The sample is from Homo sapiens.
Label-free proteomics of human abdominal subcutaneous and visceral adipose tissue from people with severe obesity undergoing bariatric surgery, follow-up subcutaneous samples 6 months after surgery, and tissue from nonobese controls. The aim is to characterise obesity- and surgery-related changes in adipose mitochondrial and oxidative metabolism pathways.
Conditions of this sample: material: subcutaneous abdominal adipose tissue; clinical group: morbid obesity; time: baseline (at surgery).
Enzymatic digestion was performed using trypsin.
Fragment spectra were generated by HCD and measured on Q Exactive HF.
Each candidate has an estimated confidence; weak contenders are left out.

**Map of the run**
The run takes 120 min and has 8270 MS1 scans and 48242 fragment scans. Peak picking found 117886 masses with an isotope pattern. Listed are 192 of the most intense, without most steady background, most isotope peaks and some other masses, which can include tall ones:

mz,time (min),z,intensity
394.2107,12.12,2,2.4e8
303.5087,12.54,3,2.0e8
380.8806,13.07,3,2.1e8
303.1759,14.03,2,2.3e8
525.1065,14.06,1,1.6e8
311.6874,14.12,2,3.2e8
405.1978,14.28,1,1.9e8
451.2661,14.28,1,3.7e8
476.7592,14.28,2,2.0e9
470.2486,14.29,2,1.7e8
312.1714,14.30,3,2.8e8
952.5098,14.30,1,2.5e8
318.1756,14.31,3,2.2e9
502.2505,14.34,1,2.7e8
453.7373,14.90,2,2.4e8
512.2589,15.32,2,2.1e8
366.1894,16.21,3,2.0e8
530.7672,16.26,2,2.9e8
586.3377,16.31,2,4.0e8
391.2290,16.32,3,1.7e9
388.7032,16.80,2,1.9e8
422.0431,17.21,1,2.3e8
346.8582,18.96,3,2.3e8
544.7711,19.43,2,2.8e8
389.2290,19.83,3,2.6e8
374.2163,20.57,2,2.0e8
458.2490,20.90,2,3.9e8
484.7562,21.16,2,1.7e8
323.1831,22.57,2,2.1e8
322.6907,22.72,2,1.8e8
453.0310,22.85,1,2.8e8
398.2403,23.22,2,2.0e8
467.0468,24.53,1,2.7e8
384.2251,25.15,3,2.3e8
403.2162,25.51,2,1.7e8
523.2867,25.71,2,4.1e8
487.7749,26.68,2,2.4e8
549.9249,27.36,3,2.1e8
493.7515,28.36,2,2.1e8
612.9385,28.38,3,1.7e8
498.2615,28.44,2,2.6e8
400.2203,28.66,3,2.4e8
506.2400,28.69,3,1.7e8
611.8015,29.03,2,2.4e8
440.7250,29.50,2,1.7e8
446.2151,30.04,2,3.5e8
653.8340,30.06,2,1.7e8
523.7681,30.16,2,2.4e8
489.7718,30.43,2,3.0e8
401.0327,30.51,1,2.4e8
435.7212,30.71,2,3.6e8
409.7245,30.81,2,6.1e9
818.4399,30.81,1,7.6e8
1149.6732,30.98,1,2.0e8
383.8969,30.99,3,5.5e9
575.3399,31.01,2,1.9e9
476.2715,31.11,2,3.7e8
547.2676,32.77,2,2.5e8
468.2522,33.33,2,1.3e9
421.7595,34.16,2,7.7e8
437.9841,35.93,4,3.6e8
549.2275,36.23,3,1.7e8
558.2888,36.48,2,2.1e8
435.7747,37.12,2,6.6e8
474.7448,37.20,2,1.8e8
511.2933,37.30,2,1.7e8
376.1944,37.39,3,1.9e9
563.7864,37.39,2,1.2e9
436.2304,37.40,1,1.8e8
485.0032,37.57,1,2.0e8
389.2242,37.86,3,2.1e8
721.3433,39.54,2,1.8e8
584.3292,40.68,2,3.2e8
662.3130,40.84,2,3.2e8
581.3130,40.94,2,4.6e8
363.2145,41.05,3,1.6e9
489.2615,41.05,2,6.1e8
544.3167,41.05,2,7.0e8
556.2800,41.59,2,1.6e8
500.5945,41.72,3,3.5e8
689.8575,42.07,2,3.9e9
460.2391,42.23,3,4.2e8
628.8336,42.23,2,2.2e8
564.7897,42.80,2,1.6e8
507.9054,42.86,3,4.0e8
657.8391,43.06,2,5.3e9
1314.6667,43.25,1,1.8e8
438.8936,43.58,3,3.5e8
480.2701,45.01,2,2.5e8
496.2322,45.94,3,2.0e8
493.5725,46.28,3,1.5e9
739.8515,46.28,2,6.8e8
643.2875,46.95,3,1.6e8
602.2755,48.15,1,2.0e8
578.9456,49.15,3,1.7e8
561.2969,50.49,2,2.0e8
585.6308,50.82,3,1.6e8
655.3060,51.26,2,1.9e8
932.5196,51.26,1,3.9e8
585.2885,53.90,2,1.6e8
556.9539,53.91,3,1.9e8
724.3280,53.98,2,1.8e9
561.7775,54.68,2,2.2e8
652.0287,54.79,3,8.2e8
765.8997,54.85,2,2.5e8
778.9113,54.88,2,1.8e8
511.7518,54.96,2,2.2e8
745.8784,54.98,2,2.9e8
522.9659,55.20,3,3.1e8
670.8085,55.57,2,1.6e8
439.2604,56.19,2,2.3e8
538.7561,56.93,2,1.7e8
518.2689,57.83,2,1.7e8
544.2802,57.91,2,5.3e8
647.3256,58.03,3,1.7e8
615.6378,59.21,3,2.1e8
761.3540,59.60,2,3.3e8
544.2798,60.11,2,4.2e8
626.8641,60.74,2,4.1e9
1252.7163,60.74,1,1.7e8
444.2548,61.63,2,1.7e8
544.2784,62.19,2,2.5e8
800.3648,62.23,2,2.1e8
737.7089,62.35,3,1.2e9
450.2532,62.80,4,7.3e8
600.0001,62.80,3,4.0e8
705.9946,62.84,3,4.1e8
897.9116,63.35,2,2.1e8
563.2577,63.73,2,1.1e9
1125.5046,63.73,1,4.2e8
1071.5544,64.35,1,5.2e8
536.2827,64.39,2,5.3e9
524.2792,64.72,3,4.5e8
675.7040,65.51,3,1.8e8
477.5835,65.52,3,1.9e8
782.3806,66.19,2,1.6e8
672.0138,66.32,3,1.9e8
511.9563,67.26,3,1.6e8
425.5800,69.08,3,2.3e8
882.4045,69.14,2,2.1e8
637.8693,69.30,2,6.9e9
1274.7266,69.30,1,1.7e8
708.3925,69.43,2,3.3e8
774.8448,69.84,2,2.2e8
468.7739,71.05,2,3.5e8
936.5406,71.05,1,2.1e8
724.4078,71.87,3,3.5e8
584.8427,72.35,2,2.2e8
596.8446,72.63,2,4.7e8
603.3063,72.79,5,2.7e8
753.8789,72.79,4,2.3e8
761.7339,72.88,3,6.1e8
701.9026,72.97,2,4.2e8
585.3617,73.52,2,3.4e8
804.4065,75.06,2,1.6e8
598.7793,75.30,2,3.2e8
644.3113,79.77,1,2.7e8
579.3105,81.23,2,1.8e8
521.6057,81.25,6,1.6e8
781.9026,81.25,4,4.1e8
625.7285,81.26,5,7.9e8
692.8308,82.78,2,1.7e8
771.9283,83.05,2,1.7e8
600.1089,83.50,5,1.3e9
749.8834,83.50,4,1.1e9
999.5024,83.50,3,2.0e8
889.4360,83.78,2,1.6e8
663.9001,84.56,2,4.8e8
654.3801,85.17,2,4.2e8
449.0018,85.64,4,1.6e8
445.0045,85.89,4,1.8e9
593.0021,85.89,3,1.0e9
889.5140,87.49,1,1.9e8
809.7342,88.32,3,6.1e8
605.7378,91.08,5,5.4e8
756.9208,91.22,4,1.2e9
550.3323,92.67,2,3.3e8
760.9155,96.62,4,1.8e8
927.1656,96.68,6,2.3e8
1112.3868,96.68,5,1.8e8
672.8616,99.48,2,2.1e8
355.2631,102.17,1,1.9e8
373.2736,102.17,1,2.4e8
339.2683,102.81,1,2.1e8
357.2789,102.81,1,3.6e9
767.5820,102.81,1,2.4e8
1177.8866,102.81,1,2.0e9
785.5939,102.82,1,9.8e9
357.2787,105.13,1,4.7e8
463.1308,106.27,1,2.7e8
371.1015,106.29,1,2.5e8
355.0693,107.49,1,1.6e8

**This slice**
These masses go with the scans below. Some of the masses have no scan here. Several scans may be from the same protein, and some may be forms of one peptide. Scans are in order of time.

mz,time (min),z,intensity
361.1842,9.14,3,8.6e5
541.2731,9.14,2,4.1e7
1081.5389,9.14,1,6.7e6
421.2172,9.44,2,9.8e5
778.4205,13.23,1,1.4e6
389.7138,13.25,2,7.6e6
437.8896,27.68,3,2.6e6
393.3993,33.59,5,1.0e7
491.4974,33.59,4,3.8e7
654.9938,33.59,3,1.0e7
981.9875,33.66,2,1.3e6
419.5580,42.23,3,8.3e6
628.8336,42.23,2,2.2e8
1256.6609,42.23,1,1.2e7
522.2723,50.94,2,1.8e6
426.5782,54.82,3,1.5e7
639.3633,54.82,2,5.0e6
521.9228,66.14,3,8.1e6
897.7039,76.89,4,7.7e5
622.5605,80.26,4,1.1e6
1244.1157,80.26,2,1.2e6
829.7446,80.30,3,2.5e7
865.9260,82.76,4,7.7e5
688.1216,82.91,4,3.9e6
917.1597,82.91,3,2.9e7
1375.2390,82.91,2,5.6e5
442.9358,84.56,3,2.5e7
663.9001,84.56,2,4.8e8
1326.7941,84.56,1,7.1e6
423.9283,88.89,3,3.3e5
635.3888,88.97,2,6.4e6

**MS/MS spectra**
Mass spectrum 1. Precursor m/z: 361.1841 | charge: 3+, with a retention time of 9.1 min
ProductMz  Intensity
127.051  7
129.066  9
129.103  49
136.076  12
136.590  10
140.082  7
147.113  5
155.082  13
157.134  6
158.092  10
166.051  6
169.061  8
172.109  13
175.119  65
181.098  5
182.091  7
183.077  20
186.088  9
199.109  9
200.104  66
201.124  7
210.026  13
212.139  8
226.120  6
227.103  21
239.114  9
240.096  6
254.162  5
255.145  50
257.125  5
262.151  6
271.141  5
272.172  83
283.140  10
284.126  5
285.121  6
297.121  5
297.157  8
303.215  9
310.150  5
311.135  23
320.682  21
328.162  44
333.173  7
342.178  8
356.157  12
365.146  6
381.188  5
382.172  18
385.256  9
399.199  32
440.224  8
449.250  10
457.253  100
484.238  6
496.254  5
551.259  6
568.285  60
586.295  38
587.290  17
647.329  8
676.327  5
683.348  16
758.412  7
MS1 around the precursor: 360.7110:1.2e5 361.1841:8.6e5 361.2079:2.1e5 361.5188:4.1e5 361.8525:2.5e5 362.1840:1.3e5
Possible sequences:
  AQQAPEGQPR	99%
Peak annotations: y2^2 at 136.590, y1-NH3 at 158.092, a2 at 172.109, y1 at 175.119, b2-H2O at 182.091, b2-NH3 at 183.077, int. GQ at 186.088, int. PE-CO at 199.109, b2 at 200.104, int. QP at 226.120, int. PE at 227.103, y2-H2O at 254.162, y2-NH3 at 255.145, int. QQ at 257.125, y2 at 272.172, int. GQP at 283.140, int. PEG at 284.126, int. QAP at 297.157, b3-H2O at 310.150, b3-NH3 at 311.135, b3 at 328.162, y6-H2O^2 at 333.173, y6^2 at 342.178, b4-H2O at 381.188, b4-NH3 at 382.172, b4 at 399.199, y4-NH3 at 440.224, y4 at 457.253, b5 at 496.254, y5-H2O at 568.285, y5 at 586.295, y6 at 683.348

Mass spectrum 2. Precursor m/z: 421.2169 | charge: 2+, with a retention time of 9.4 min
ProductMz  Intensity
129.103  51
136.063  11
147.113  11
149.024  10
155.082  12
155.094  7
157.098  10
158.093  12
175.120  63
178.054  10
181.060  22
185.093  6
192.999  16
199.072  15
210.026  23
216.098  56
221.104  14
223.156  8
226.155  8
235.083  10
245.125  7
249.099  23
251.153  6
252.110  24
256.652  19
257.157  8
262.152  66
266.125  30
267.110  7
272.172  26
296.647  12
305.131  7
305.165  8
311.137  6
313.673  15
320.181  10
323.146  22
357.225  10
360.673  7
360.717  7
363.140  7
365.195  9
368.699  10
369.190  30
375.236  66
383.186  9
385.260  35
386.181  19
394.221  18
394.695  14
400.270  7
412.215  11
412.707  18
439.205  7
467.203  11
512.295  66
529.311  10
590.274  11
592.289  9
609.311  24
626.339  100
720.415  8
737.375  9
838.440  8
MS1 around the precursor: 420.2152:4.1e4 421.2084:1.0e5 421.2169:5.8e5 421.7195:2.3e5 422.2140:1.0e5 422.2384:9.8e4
Possible sequences:
  SQNHISR	99%
Peak annotations: y1-NH3 at 158.093, y1 at 175.120, b2-NH3 at 199.072, b2 at 216.098, int. HI-CO at 223.156, y2-NH3 at 245.125, int. HI at 251.153, int. NH at 252.110, y4^2 at 256.652, y2 at 262.152, y5^2 at 313.673, y3-H2O at 357.225, int. NHI at 365.195, y6-H2O^2 at 368.699, y6-NH3^2 at 369.190, y3 at 375.236, parent-H2O^2 at 412.215, parent-NH3^2 at 412.707, a4 at 439.205, b4 at 467.203, y4 at 512.295, y5-NH3 at 609.311, y5 at 626.339, y6-NH3 at 737.375

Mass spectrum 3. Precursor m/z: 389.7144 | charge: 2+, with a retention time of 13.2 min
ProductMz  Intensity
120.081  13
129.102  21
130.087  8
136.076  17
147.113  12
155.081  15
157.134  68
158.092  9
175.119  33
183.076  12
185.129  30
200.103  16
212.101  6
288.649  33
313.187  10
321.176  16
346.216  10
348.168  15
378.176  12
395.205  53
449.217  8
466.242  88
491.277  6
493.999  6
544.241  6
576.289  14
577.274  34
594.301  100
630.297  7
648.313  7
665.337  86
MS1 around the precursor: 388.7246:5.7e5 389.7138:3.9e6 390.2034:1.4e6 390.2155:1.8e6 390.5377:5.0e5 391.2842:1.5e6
Possible sequences:
  LAQAGYR	99%
Peak annotations: immonium Y at 136.076, a2 at 157.134, y1-NH3 at 158.092, y1 at 175.119, b2 at 185.129, int. AQ at 200.103, b3 at 313.187, y3-NH3 at 378.176, y3 at 395.205, y4-NH3 at 449.217, y4 at 466.242, y5-NH3 at 577.274, y5 at 594.301, y6-NH3 at 648.313, y6 at 665.337

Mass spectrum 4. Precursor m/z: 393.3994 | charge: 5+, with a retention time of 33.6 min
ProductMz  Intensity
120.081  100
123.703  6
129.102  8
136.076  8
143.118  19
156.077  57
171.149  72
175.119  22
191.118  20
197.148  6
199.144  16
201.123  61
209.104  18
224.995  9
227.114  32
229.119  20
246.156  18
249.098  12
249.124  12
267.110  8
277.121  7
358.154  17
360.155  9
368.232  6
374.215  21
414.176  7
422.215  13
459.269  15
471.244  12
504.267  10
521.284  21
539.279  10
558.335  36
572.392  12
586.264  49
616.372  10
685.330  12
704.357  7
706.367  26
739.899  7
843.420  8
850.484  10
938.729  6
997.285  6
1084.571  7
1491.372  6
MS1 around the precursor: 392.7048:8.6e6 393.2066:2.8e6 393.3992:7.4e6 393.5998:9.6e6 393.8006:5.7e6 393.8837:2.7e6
Possible sequences:
  AFEHAVSHLQHGQFQAR	99%
Peak annotations: immonium F at 120.081, y1 at 175.119, a2 at 191.118, y2 at 246.156, y3 at 374.215, int. FEH at 414.176, y7^2 at 422.215, y4 at 521.284, y14^3 at 539.279, y6 at 706.367, y7 at 843.420, y9 at 1084.571

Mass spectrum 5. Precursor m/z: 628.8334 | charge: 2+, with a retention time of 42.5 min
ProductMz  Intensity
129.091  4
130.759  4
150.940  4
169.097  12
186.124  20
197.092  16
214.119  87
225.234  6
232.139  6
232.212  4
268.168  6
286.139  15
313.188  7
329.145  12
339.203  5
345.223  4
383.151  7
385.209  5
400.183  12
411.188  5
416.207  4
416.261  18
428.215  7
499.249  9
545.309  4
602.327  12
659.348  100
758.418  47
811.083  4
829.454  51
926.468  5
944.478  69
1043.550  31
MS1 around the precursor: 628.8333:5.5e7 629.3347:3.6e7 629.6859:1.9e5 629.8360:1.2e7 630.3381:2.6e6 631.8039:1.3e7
Possible sequences:
  VNVDAVGGEALGR	99%
Peak annotations: a2 at 186.124, b2-NH3 at 197.092, b2 at 214.119, y2 at 232.139, int. VDA at 286.139, b3 at 313.188, int. NVD at 329.145, y3 at 345.223, int. VDAV at 385.209, int. NVDA at 400.183, b4-NH3 at 411.188, y4 at 416.261, b4 at 428.215, b5 at 499.249, y5 at 545.309, y6 at 602.327, y7 at 659.348, y8 at 758.418, y9 at 829.454, y10-H2O at 926.468, y10 at 944.478, y11 at 1043.550

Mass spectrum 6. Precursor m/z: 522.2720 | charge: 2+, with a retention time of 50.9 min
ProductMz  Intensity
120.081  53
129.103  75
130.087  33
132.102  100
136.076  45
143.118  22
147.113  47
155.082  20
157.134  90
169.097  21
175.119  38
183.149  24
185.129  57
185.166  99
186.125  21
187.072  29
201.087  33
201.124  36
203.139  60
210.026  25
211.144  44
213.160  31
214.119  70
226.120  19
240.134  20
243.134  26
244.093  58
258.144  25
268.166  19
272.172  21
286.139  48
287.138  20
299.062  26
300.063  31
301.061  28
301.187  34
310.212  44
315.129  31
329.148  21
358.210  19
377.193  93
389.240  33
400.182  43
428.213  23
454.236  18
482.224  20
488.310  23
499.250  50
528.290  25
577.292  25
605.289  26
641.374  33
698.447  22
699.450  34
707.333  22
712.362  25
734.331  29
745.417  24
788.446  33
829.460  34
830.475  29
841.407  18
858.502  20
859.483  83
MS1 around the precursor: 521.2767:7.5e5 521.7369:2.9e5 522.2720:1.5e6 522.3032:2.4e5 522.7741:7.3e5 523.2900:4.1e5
Relative to scan 5, the neutral mass is about 213.12 Da lighter. Shared peaks include scan 5's b2, b4 and b5. Moved by the same mass: that scan's y3 to 132.102 (y1 here), y4 to 203.139 (y2 here).
Possible sequences:
  VNVDAVGGEAL	99%
Peak annotations: y1 at 132.102, y2-H2O at 185.129, a2 at 186.125, y2 at 203.139, b2 at 214.119, b4 at 428.213, b5-NH3 at 482.224, b5 at 499.250, b8 at 712.362, b9 at 841.407

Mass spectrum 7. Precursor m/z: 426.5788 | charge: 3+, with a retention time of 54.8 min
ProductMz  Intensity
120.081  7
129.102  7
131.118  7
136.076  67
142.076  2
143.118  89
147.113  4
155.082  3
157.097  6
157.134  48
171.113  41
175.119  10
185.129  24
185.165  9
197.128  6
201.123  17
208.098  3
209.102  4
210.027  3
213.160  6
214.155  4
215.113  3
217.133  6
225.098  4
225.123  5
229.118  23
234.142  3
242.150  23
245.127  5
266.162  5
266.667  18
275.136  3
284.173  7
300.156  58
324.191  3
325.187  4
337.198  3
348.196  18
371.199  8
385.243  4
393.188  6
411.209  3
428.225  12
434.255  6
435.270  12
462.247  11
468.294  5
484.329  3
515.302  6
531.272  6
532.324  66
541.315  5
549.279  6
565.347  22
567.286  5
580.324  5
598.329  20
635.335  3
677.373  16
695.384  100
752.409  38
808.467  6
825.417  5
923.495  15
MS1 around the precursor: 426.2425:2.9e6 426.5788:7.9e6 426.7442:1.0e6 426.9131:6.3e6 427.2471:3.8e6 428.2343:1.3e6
Possible sequences:
  AVAIDLPGLGHSK	99%
Peak annotations: y1-H2O at 129.102, a2 at 143.118, y1 at 147.113, b2 at 171.113, a3 at 214.155, y2 at 234.142, b3 at 242.150, int. AID at 300.156, int. PGLG at 325.187, y7^2 at 348.196, y3 at 371.199, y4 at 428.225, y9^2 at 462.247, y5 at 541.315, int. PGLGHS at 549.279, y6-H2O at 580.324, y6 at 598.329, y7-H2O at 677.373, y7 at 695.384, y8 at 808.467, y9 at 923.495

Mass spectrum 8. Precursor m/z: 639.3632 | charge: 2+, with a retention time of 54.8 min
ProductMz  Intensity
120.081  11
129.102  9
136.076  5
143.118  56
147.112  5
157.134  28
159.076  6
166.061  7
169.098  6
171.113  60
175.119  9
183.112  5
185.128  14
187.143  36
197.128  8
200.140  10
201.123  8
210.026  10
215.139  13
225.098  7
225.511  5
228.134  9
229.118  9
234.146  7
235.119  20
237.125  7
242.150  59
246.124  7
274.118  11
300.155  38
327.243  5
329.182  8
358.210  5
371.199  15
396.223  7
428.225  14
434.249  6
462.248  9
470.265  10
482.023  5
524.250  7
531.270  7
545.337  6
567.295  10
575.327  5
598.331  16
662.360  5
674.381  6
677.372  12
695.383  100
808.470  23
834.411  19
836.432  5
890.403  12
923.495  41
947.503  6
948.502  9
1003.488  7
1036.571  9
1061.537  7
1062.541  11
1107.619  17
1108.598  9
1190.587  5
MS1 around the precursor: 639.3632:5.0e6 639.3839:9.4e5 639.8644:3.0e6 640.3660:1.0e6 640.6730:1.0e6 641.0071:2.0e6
Same neutral mass as scan 7, in a different charge state and at about the same time. Recurring here: scan 7's y2, y3, y4, y6, y7, y8, y9 and y9^2.
Possible sequences:
  AVAIDLPGLGHSK	99%
Peak annotations: y1-H2O at 129.102, a2 at 143.118, y1 at 147.112, int. AI-CO at 157.134, b2 at 171.113, int. AI at 185.128, int. ID-CO at 201.123, int. HS at 225.098, int. GLG at 228.134, int. ID at 229.118, y2 at 234.146, b3 at 242.150, int. AID at 300.155, y3 at 371.199, y8-NH3^2 at 396.223, y4 at 428.225, y9^2 at 462.248, b5 at 470.265, y6 at 598.331, y7-H2O at 677.372, y7 at 695.383, y8 at 808.470, y9 at 923.495, y10 at 1036.571, y11 at 1107.619

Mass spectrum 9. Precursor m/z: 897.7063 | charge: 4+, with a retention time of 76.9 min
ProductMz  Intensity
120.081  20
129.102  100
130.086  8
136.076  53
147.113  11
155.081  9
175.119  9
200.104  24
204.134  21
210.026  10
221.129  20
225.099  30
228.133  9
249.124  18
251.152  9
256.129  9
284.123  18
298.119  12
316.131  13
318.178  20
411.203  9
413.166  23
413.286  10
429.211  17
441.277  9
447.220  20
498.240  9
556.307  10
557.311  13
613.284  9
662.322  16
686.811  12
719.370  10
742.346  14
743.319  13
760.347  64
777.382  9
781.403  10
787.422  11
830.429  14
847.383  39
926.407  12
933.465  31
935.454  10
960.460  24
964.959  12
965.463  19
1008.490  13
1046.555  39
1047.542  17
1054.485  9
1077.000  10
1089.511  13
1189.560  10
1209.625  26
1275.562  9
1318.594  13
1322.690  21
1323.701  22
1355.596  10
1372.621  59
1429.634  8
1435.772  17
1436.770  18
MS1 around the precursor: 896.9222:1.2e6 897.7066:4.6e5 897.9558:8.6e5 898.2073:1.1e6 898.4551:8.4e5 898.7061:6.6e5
Possible sequences:
  KAQLDYVDLYLIHSPMSLKPGEELSPTDENGK	99%
Peak annotations: y1-H2O at 129.102, y1-NH3 at 130.086, immonium Y at 136.076, y1 at 147.113, int. PG at 155.081, int. AQ at 200.104, y2 at 204.134, int. HS at 225.099, int. IH at 251.152, int. PGE at 284.123, int. SPM-H2O at 298.119, int. SPM at 316.131, y3 at 318.178, int. PGEE at 413.166, a4 at 413.286, y4-H2O at 429.211, b4 at 441.277, y4 at 447.220, b5 at 556.307, int. PMSLK at 557.311, int. PGEELS at 613.284, y13^2 at 686.811, b6 at 719.370, y7-H2O at 742.346, y7-NH3 at 743.319, y7 at 760.347, b14^2 at 830.429, y8 at 847.383, b8 at 933.465, y9 at 960.460, y18^2 at 964.959, y18^2 M+1 at 965.463, y19^2 at 1008.490, b9 at 1046.555, y20^2 at 1077.000, y10 at 1089.511, b10 at 1209.625, y12 at 1275.562, b11 at 1322.690, b11 M+1 at 1323.701, y13-NH3 at 1355.596, y13 at 1372.621, b12 at 1435.772, b12 M+1 at 1436.770

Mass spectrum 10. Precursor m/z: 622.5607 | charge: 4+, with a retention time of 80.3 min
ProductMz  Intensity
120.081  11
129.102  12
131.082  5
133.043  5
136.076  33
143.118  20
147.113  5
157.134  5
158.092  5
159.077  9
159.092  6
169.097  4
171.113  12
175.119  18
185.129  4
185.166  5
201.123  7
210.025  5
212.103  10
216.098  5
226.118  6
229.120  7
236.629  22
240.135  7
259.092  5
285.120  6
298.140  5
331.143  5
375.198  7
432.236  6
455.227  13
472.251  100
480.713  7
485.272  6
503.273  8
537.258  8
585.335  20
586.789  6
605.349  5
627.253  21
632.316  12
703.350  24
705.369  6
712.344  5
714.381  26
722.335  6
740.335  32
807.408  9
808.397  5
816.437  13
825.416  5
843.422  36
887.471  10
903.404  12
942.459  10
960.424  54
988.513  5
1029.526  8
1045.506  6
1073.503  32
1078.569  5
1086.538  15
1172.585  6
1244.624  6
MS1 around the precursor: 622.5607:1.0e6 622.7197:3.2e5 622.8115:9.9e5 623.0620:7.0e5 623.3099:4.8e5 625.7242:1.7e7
Possible sequences:
  HSLC[Carbamidomethyl]ELYGIVASAGSVEELPAER	99%
Peak annotations: int. AS-CO at 131.082, immonium C(cam) at 133.043, immonium Y at 136.076, y1-NH3 at 158.092, int. AS at 159.077, int. PA at 169.097, y1 at 175.119, int. SL at 201.123, int. SAG at 216.098, int. VE at 229.120, y4^2 at 236.629, int. EE at 259.092, int. PAE at 298.140, y3 at 375.198, y4-NH3 at 455.227, y4 at 472.251, b8^2 at 480.713, b9^2 at 537.258, y5 at 585.335, b10^2 at 586.789, b5 at 627.253, a6 at 712.344, y6 at 714.381, b6-H2O at 722.335, b6 at 740.335, y7-H2O at 825.416, y7 at 843.422, b7 at 903.404, b8 at 960.424, y9 at 1029.526, a9 at 1045.506, b9 at 1073.503, y10 at 1086.538, b10 at 1172.585, y12 at 1244.624
Probable second peptide in the scan: AVC[Carbamidomethyl]MLSNTTAIAEAWAR (3+), giving b2 at 171.113, b3 at 331.143, y3 at 432.236, y4 at 503.273, y5 at 632.316, y6 at 703.350, y7 at 816.437, y8 at 887.471

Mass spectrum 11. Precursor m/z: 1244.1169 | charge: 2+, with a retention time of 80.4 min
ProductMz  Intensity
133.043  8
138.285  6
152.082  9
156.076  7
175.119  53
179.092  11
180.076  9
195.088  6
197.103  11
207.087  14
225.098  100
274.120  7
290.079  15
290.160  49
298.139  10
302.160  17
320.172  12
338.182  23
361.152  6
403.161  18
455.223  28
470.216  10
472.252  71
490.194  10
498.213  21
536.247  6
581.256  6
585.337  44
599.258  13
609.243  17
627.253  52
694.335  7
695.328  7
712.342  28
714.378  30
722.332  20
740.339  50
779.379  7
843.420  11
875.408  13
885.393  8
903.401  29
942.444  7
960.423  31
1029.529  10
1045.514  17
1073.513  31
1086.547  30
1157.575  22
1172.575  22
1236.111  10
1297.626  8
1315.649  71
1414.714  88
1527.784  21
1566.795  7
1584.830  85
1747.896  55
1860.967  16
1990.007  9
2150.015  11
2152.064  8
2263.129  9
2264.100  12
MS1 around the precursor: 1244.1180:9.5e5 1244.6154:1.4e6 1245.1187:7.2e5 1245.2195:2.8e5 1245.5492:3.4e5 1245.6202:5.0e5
The same neutral mass as scan 10, at another charge and at about the same time. Recurring here: that scan's b10, y1, y4, y5, y6, y7, y9 and y10.
Possible sequences:
  HSLC[Carbamidomethyl]ELYGIVASAGSVEELPAER	99%
Peak annotations: immonium C(cam) at 133.043, y1 at 175.119, a2 at 197.103, b2-H2O at 207.087, b2 at 225.098, int. LC[Carbamidomethyl] at 274.120, int. C[Carbamidomethyl]E at 290.079, int. PAE at 298.139, b3-H2O at 320.172, b3 at 338.182, int. SLC[Carbamidomethyl] at 361.152, y4-NH3 at 455.223, a4 at 470.216, y4 at 472.252, int. SLC[Carbamidomethyl]E at 490.194, b4 at 498.213, y5 at 585.337, a5 at 599.258, b5-H2O at 609.243, b5 at 627.253, a6 at 712.342, y6 at 714.378, b6-H2O at 722.332, b6 at 740.339, y7 at 843.420, a7 at 875.408, b7-H2O at 885.393, b7 at 903.401, b8 at 960.423, y9 at 1029.529, a9 at 1045.514, b9 at 1073.513, y10 at 1086.547, y11 at 1157.575, b10 at 1172.575, y13-H2O at 1297.626, y13 at 1315.649, y14 at 1414.714, y16 at 1584.830, y17 at 1747.896, y18 at 1860.967, y19 at 1990.007, y21 at 2263.129

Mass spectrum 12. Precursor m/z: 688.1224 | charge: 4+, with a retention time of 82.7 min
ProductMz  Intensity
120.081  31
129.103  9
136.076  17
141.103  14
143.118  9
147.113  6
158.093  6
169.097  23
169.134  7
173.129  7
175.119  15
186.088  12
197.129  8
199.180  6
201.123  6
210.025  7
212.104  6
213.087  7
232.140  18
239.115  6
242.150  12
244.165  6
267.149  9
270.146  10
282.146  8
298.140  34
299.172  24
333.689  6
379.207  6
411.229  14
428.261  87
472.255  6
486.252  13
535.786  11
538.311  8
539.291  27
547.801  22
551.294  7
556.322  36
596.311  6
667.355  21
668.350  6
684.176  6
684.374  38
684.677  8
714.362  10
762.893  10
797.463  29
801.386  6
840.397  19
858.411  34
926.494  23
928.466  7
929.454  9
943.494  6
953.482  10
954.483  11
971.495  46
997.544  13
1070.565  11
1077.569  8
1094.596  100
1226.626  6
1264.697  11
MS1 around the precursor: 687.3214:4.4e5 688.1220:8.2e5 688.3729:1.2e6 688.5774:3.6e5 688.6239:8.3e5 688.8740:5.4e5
Possible sequences:
  QLHTAYSGLVSSLQGLPAELQQPVGR	98%
Peak annotations: immonium Y at 136.076, int. PA-CO at 141.103, y1-NH3 at 158.093, int. PA at 169.097, int. PV-CO at 169.134, int. SL-CO at 173.129, y1 at 175.119, int. QG at 186.088, int. PV at 197.129, int. SL at 201.123, y2 at 232.140, int. HT at 239.115, b2 at 242.150, b5-H2O^2 at 267.149, int. PAE at 298.140, int. LQG at 299.172, b3 at 379.207, y4 at 428.261, b9^2 at 486.252, b10^2 at 535.786, y5-NH3 at 539.291, y10^2 at 547.801, b5 at 551.294, y5 at 556.322, y6-NH3 at 667.355, y6 at 684.374, b6 at 714.362, b15-H2O^2 at 762.893, y7 at 797.463, b7 at 801.386, b8-H2O at 840.397, b8 at 858.411, a9 at 943.494, b9-H2O at 953.482, b9-H2O M+1 at 954.483, b9 at 971.495, y9 at 997.544, b10 at 1070.565, y10-NH3 at 1077.569, y10 at 1094.596, b12-H2O at 1226.626, y12 at 1264.697

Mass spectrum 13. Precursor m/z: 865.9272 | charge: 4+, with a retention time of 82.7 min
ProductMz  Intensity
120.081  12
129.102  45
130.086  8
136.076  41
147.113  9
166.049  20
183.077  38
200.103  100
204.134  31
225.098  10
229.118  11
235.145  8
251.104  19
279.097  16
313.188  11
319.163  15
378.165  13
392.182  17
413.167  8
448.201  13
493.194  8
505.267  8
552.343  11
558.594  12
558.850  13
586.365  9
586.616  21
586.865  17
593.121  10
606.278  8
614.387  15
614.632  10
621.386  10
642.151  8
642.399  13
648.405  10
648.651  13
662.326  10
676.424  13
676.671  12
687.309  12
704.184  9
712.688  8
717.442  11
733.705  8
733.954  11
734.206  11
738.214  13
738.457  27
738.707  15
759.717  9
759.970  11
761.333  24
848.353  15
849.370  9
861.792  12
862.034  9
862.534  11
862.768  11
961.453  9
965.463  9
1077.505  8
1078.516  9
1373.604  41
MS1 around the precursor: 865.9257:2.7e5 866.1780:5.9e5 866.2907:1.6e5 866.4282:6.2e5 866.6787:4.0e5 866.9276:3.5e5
Possible sequences:
  AQLDYVDLYLIHSPMSLKPGEELSPTDEN[Deamidated]GK	90%
Peak annotations: y1-H2O at 129.102, y1-NH3 at 130.086, immonium Y at 136.076, y1 at 147.113, b2-NH3 at 183.077, b2 at 200.103, y2 at 204.134, b3 at 313.188, y3 at 319.163, int. DYV at 378.165, int. LDY at 392.182, int. PGEE at 413.167, y4 at 448.201, int. DYVD at 493.194, int. DLYL at 505.267, y13^2 at 687.309, y7 at 761.333, y8 at 848.353, y9 at 961.453, y18^2 at 965.463, y20^2 at 1077.505, y13 at 1373.604

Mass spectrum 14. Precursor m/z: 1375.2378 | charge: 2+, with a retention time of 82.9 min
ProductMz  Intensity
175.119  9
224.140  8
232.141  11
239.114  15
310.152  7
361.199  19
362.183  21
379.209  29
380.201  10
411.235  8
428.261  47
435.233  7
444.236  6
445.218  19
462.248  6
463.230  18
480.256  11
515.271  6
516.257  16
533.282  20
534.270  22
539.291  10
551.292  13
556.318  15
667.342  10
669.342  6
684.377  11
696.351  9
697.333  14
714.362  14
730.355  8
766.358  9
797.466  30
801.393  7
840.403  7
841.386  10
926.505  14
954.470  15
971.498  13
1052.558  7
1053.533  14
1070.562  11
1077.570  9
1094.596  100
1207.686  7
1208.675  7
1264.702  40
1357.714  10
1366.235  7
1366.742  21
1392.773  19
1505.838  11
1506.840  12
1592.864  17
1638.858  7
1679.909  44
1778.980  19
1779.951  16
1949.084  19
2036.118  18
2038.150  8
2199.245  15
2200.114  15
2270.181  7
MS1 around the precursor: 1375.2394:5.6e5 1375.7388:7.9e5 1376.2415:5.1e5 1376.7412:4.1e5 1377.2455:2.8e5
Same neutral mass as scan 12, in a different charge state and at about the same time. Shared peaks include that scan's y1, y2, y4, y5, y6, y7, y10 and y12.
Possible sequences:
  QLHTAYSGLVSSLQGLPAELQQPVGR	99%
Peak annotations: y1 at 175.119, b2-H2O at 224.140, y2 at 232.141, int. HT at 239.114, int. HTA at 310.152, b3-H2O at 361.199, b3-NH3 at 362.183, b3 at 379.209, y4-NH3 at 411.235, y4 at 428.261, b4-H2O at 462.248, b4-NH3 at 463.230, b4 at 480.256, b5-H2O at 533.282, b5-NH3 at 534.270, y5-NH3 at 539.291, b5 at 551.292, y5 at 556.318, int. PAELQQ at 667.342, y6 at 684.377, b6-H2O at 696.351, b6-NH3 at 697.333, b6 at 714.362, y7 at 797.466, b7 at 801.393, b8-H2O at 840.403, b8-NH3 at 841.386, y8 at 926.505, b9-NH3 at 954.470, b9 at 971.498, b10-H2O at 1052.558, b10-NH3 at 1053.533, b10 at 1070.562, y10-NH3 at 1077.570, y10 at 1094.596, y11 at 1207.686, y12 at 1264.702, b13 at 1357.714, parent-H2O^2 at 1366.235, parent-NH3^2 at 1366.742, y13 at 1392.773, y14 at 1505.838, y14 M+1 at 1506.840, y15 at 1592.864, b16-NH3 at 1638.858, y16 at 1679.909, y17 at 1778.980, y19 at 1949.084, y20 at 2036.118

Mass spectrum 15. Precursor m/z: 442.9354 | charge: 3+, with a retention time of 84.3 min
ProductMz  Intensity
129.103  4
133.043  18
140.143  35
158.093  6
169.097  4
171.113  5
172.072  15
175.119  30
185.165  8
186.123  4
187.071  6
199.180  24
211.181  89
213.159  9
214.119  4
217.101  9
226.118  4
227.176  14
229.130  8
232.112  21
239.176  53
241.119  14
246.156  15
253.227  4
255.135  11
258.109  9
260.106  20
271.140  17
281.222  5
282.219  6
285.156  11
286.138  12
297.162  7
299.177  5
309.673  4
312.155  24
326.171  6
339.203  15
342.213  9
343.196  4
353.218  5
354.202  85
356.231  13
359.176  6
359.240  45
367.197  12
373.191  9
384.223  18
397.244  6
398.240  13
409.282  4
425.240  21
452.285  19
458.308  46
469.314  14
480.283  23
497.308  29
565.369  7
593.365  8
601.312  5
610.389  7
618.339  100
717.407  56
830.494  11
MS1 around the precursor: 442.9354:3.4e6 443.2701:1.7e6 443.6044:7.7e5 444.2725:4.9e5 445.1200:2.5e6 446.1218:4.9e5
Possible sequences:
  LLGNVLVC[Carbamidomethyl]VLAR	99%
Peak annotations: immonium C(cam) at 133.043, y1-NH3 at 158.093, int. LG at 171.113, int. GN at 172.072, y1 at 175.119, int. VL-CO at 185.165, int. NV-CO at 186.123, a2 at 199.180, int. VL at 213.159, int. NV at 214.119, b2 at 227.176, y2-NH3 at 229.130, int. VC[Carbamidomethyl]-CO at 232.112, y2 at 246.156, int. VC[Carbamidomethyl] at 260.106, int. GNV at 271.140, int. LGN at 285.156, y5^2 at 309.673, y3-NH3 at 342.213, int. VC[Carbamidomethyl]V at 359.176, y3 at 359.240, int. LVC[Carbamidomethyl] at 373.191, int. LGNV at 384.223, b4 at 398.240, y4 at 458.308, a5 at 469.314, b5-NH3 at 480.283, b5 at 497.308, b6-NH3 at 593.365, y5-NH3 at 601.312, b6 at 610.389, y5 at 618.339, y6 at 717.407, y7 at 830.494

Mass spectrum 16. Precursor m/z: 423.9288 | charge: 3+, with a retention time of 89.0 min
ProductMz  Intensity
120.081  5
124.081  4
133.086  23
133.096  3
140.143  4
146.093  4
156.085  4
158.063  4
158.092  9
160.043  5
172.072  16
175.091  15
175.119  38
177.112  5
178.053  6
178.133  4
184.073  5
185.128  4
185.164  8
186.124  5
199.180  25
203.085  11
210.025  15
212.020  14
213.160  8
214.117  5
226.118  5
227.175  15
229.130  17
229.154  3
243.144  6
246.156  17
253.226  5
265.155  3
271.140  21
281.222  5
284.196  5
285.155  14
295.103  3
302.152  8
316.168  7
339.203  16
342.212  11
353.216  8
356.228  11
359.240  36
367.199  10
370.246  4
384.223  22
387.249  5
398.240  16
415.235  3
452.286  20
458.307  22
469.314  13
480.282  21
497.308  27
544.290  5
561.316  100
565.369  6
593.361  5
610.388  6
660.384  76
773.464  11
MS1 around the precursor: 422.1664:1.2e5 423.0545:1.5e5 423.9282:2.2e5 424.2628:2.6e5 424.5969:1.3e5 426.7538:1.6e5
Compared with scan 15, the neutral mass is about 57.02 Da lighter. The peaks in common include that scan's b2, b4, b5, b6, y1, y2, y3 and y4. Moved by the same mass: that scan's y5 to 561.316, y6 to 660.384, y7 to 773.464.
Possible sequences:
  LLGNVLVCVLAR	99%
Peak annotations: y1-NH3 at 158.092, int. GN at 172.072, int. VC-CO at 175.091, y1 at 175.119, int. LA at 185.128, int. VL-CO at 185.164, int. NV-CO at 186.124, a2 at 199.180, int. VC at 203.085, int. VL at 213.160, int. NV at 214.117, b2 at 227.175, y2-NH3 at 229.130, y2 at 246.156, int. GNV at 271.140, b3 at 284.196, int. LGN at 285.155, int. VCV at 302.152, int. LVC at 316.168, y3-NH3 at 342.212, y3 at 359.240, a4 at 370.246, int. LGNV at 384.223, b4 at 398.240, int. VLVC at 415.235, y4 at 458.307, a5 at 469.314, b5-NH3 at 480.282, b5 at 497.308, y5-NH3 at 544.290, y5 at 561.316, b6-NH3 at 593.361, b6 at 610.388, y6 at 660.384, y7 at 773.464

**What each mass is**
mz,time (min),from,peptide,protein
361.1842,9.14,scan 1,AQQAPEGQPR,PLIN4
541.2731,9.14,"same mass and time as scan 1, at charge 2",AQQAPEGQPR,PLIN4
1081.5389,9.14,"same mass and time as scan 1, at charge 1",AQQAPEGQPR,PLIN4
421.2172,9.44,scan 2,SQNHISR,PRELP
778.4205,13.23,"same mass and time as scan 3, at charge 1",LAQAGYR,ABHD14B (or a close relative)
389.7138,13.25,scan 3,LAQAGYR,ABHD14B (or a close relative)
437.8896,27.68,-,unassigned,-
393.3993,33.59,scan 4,AFEHAVSHLQHGQFQAR,PLIN4
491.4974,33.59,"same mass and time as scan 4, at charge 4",AFEHAVSHLQHGQFQAR,PLIN4
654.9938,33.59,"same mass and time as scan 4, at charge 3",AFEHAVSHLQHGQFQAR,PLIN4
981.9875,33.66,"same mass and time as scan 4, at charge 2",AFEHAVSHLQHGQFQAR,PLIN4
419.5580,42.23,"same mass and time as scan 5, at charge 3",VNVDAVGGEALGR,HBD (or a close relative)
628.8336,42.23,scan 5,VNVDAVGGEALGR,HBD (or a close relative)
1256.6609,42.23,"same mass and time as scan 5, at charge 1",VNVDAVGGEALGR,HBD (or a close relative)
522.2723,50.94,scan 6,VNVDAVGGEAL,HBD (or a close relative)
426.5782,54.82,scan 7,AVAIDLPGLGHSK,ABHD14B
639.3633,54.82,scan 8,AVAIDLPGLGHSK,ABHD14B
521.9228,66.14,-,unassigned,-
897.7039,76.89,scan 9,KAQLDYVDLYLIHSPMSLKPGEELSPTDENGK,AKR1C3
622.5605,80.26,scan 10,HSLC[Carbamidomethyl]ELYGIVASAGSVEELPAER,PLIN4
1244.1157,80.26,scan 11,HSLC[Carbamidomethyl]ELYGIVASAGSVEELPAER,PLIN4
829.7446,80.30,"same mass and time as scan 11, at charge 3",HSLC[Carbamidomethyl]ELYGIVASAGSVEELPAER,PLIN4
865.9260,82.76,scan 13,AQLDYVDLYLIHSPMSLKPGEELSPTDEN[Deamidated]GK,AKR1C3
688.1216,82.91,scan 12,QLHTAYSGLVSSLQGLPAELQQPVGR,PLIN4
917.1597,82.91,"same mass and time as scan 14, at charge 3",QLHTAYSGLVSSLQGLPAELQQPVGR,PLIN4
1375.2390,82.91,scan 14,QLHTAYSGLVSSLQGLPAELQQPVGR,PLIN4
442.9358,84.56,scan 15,LLGNVLVC[Carbamidomethyl]VLAR,HBD (or a close relative)
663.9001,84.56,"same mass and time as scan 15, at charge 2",LLGNVLVC[Carbamidomethyl]VLAR,HBD (or a close relative)
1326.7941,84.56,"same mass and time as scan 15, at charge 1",LLGNVLVC[Carbamidomethyl]VLAR,HBD (or a close relative)
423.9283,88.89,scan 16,LLGNVLVCVLAR,HBD (or a close relative)
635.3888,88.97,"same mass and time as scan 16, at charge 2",LLGNVLVCVLAR,HBD (or a close relative)

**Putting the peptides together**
- Scans 1, 4, 10, 11, 12 and 14: 4 peptides of Perilipin-4 (PLIN4, Q96Q06). These scans cover residues 1206-1222, 1238-1247, 1279-1304 and 1307-1329 of its 1371 residues.
- Scans 3, 7 and 8: 2 peptides of Putative protein-lysine deacylase ABHD14B (ABHD14B, Q96IU4). These scans cover residues 57-76 of its 210 residues. 1 of the peptides could also come from a close relative.
- Scans 5, 6, 15 and 16: 3 peptides of Hemoglobin subunit delta (HBD, P02042). These scans cover residues 19-31 and 106-117 of its 147 residues.
- Scans 9 and 13: 2 peptides of Aldo-keto reductase family 1 member C3 (AKR1C3, P42330). These scans cover residues 105-136 of its 323 residues.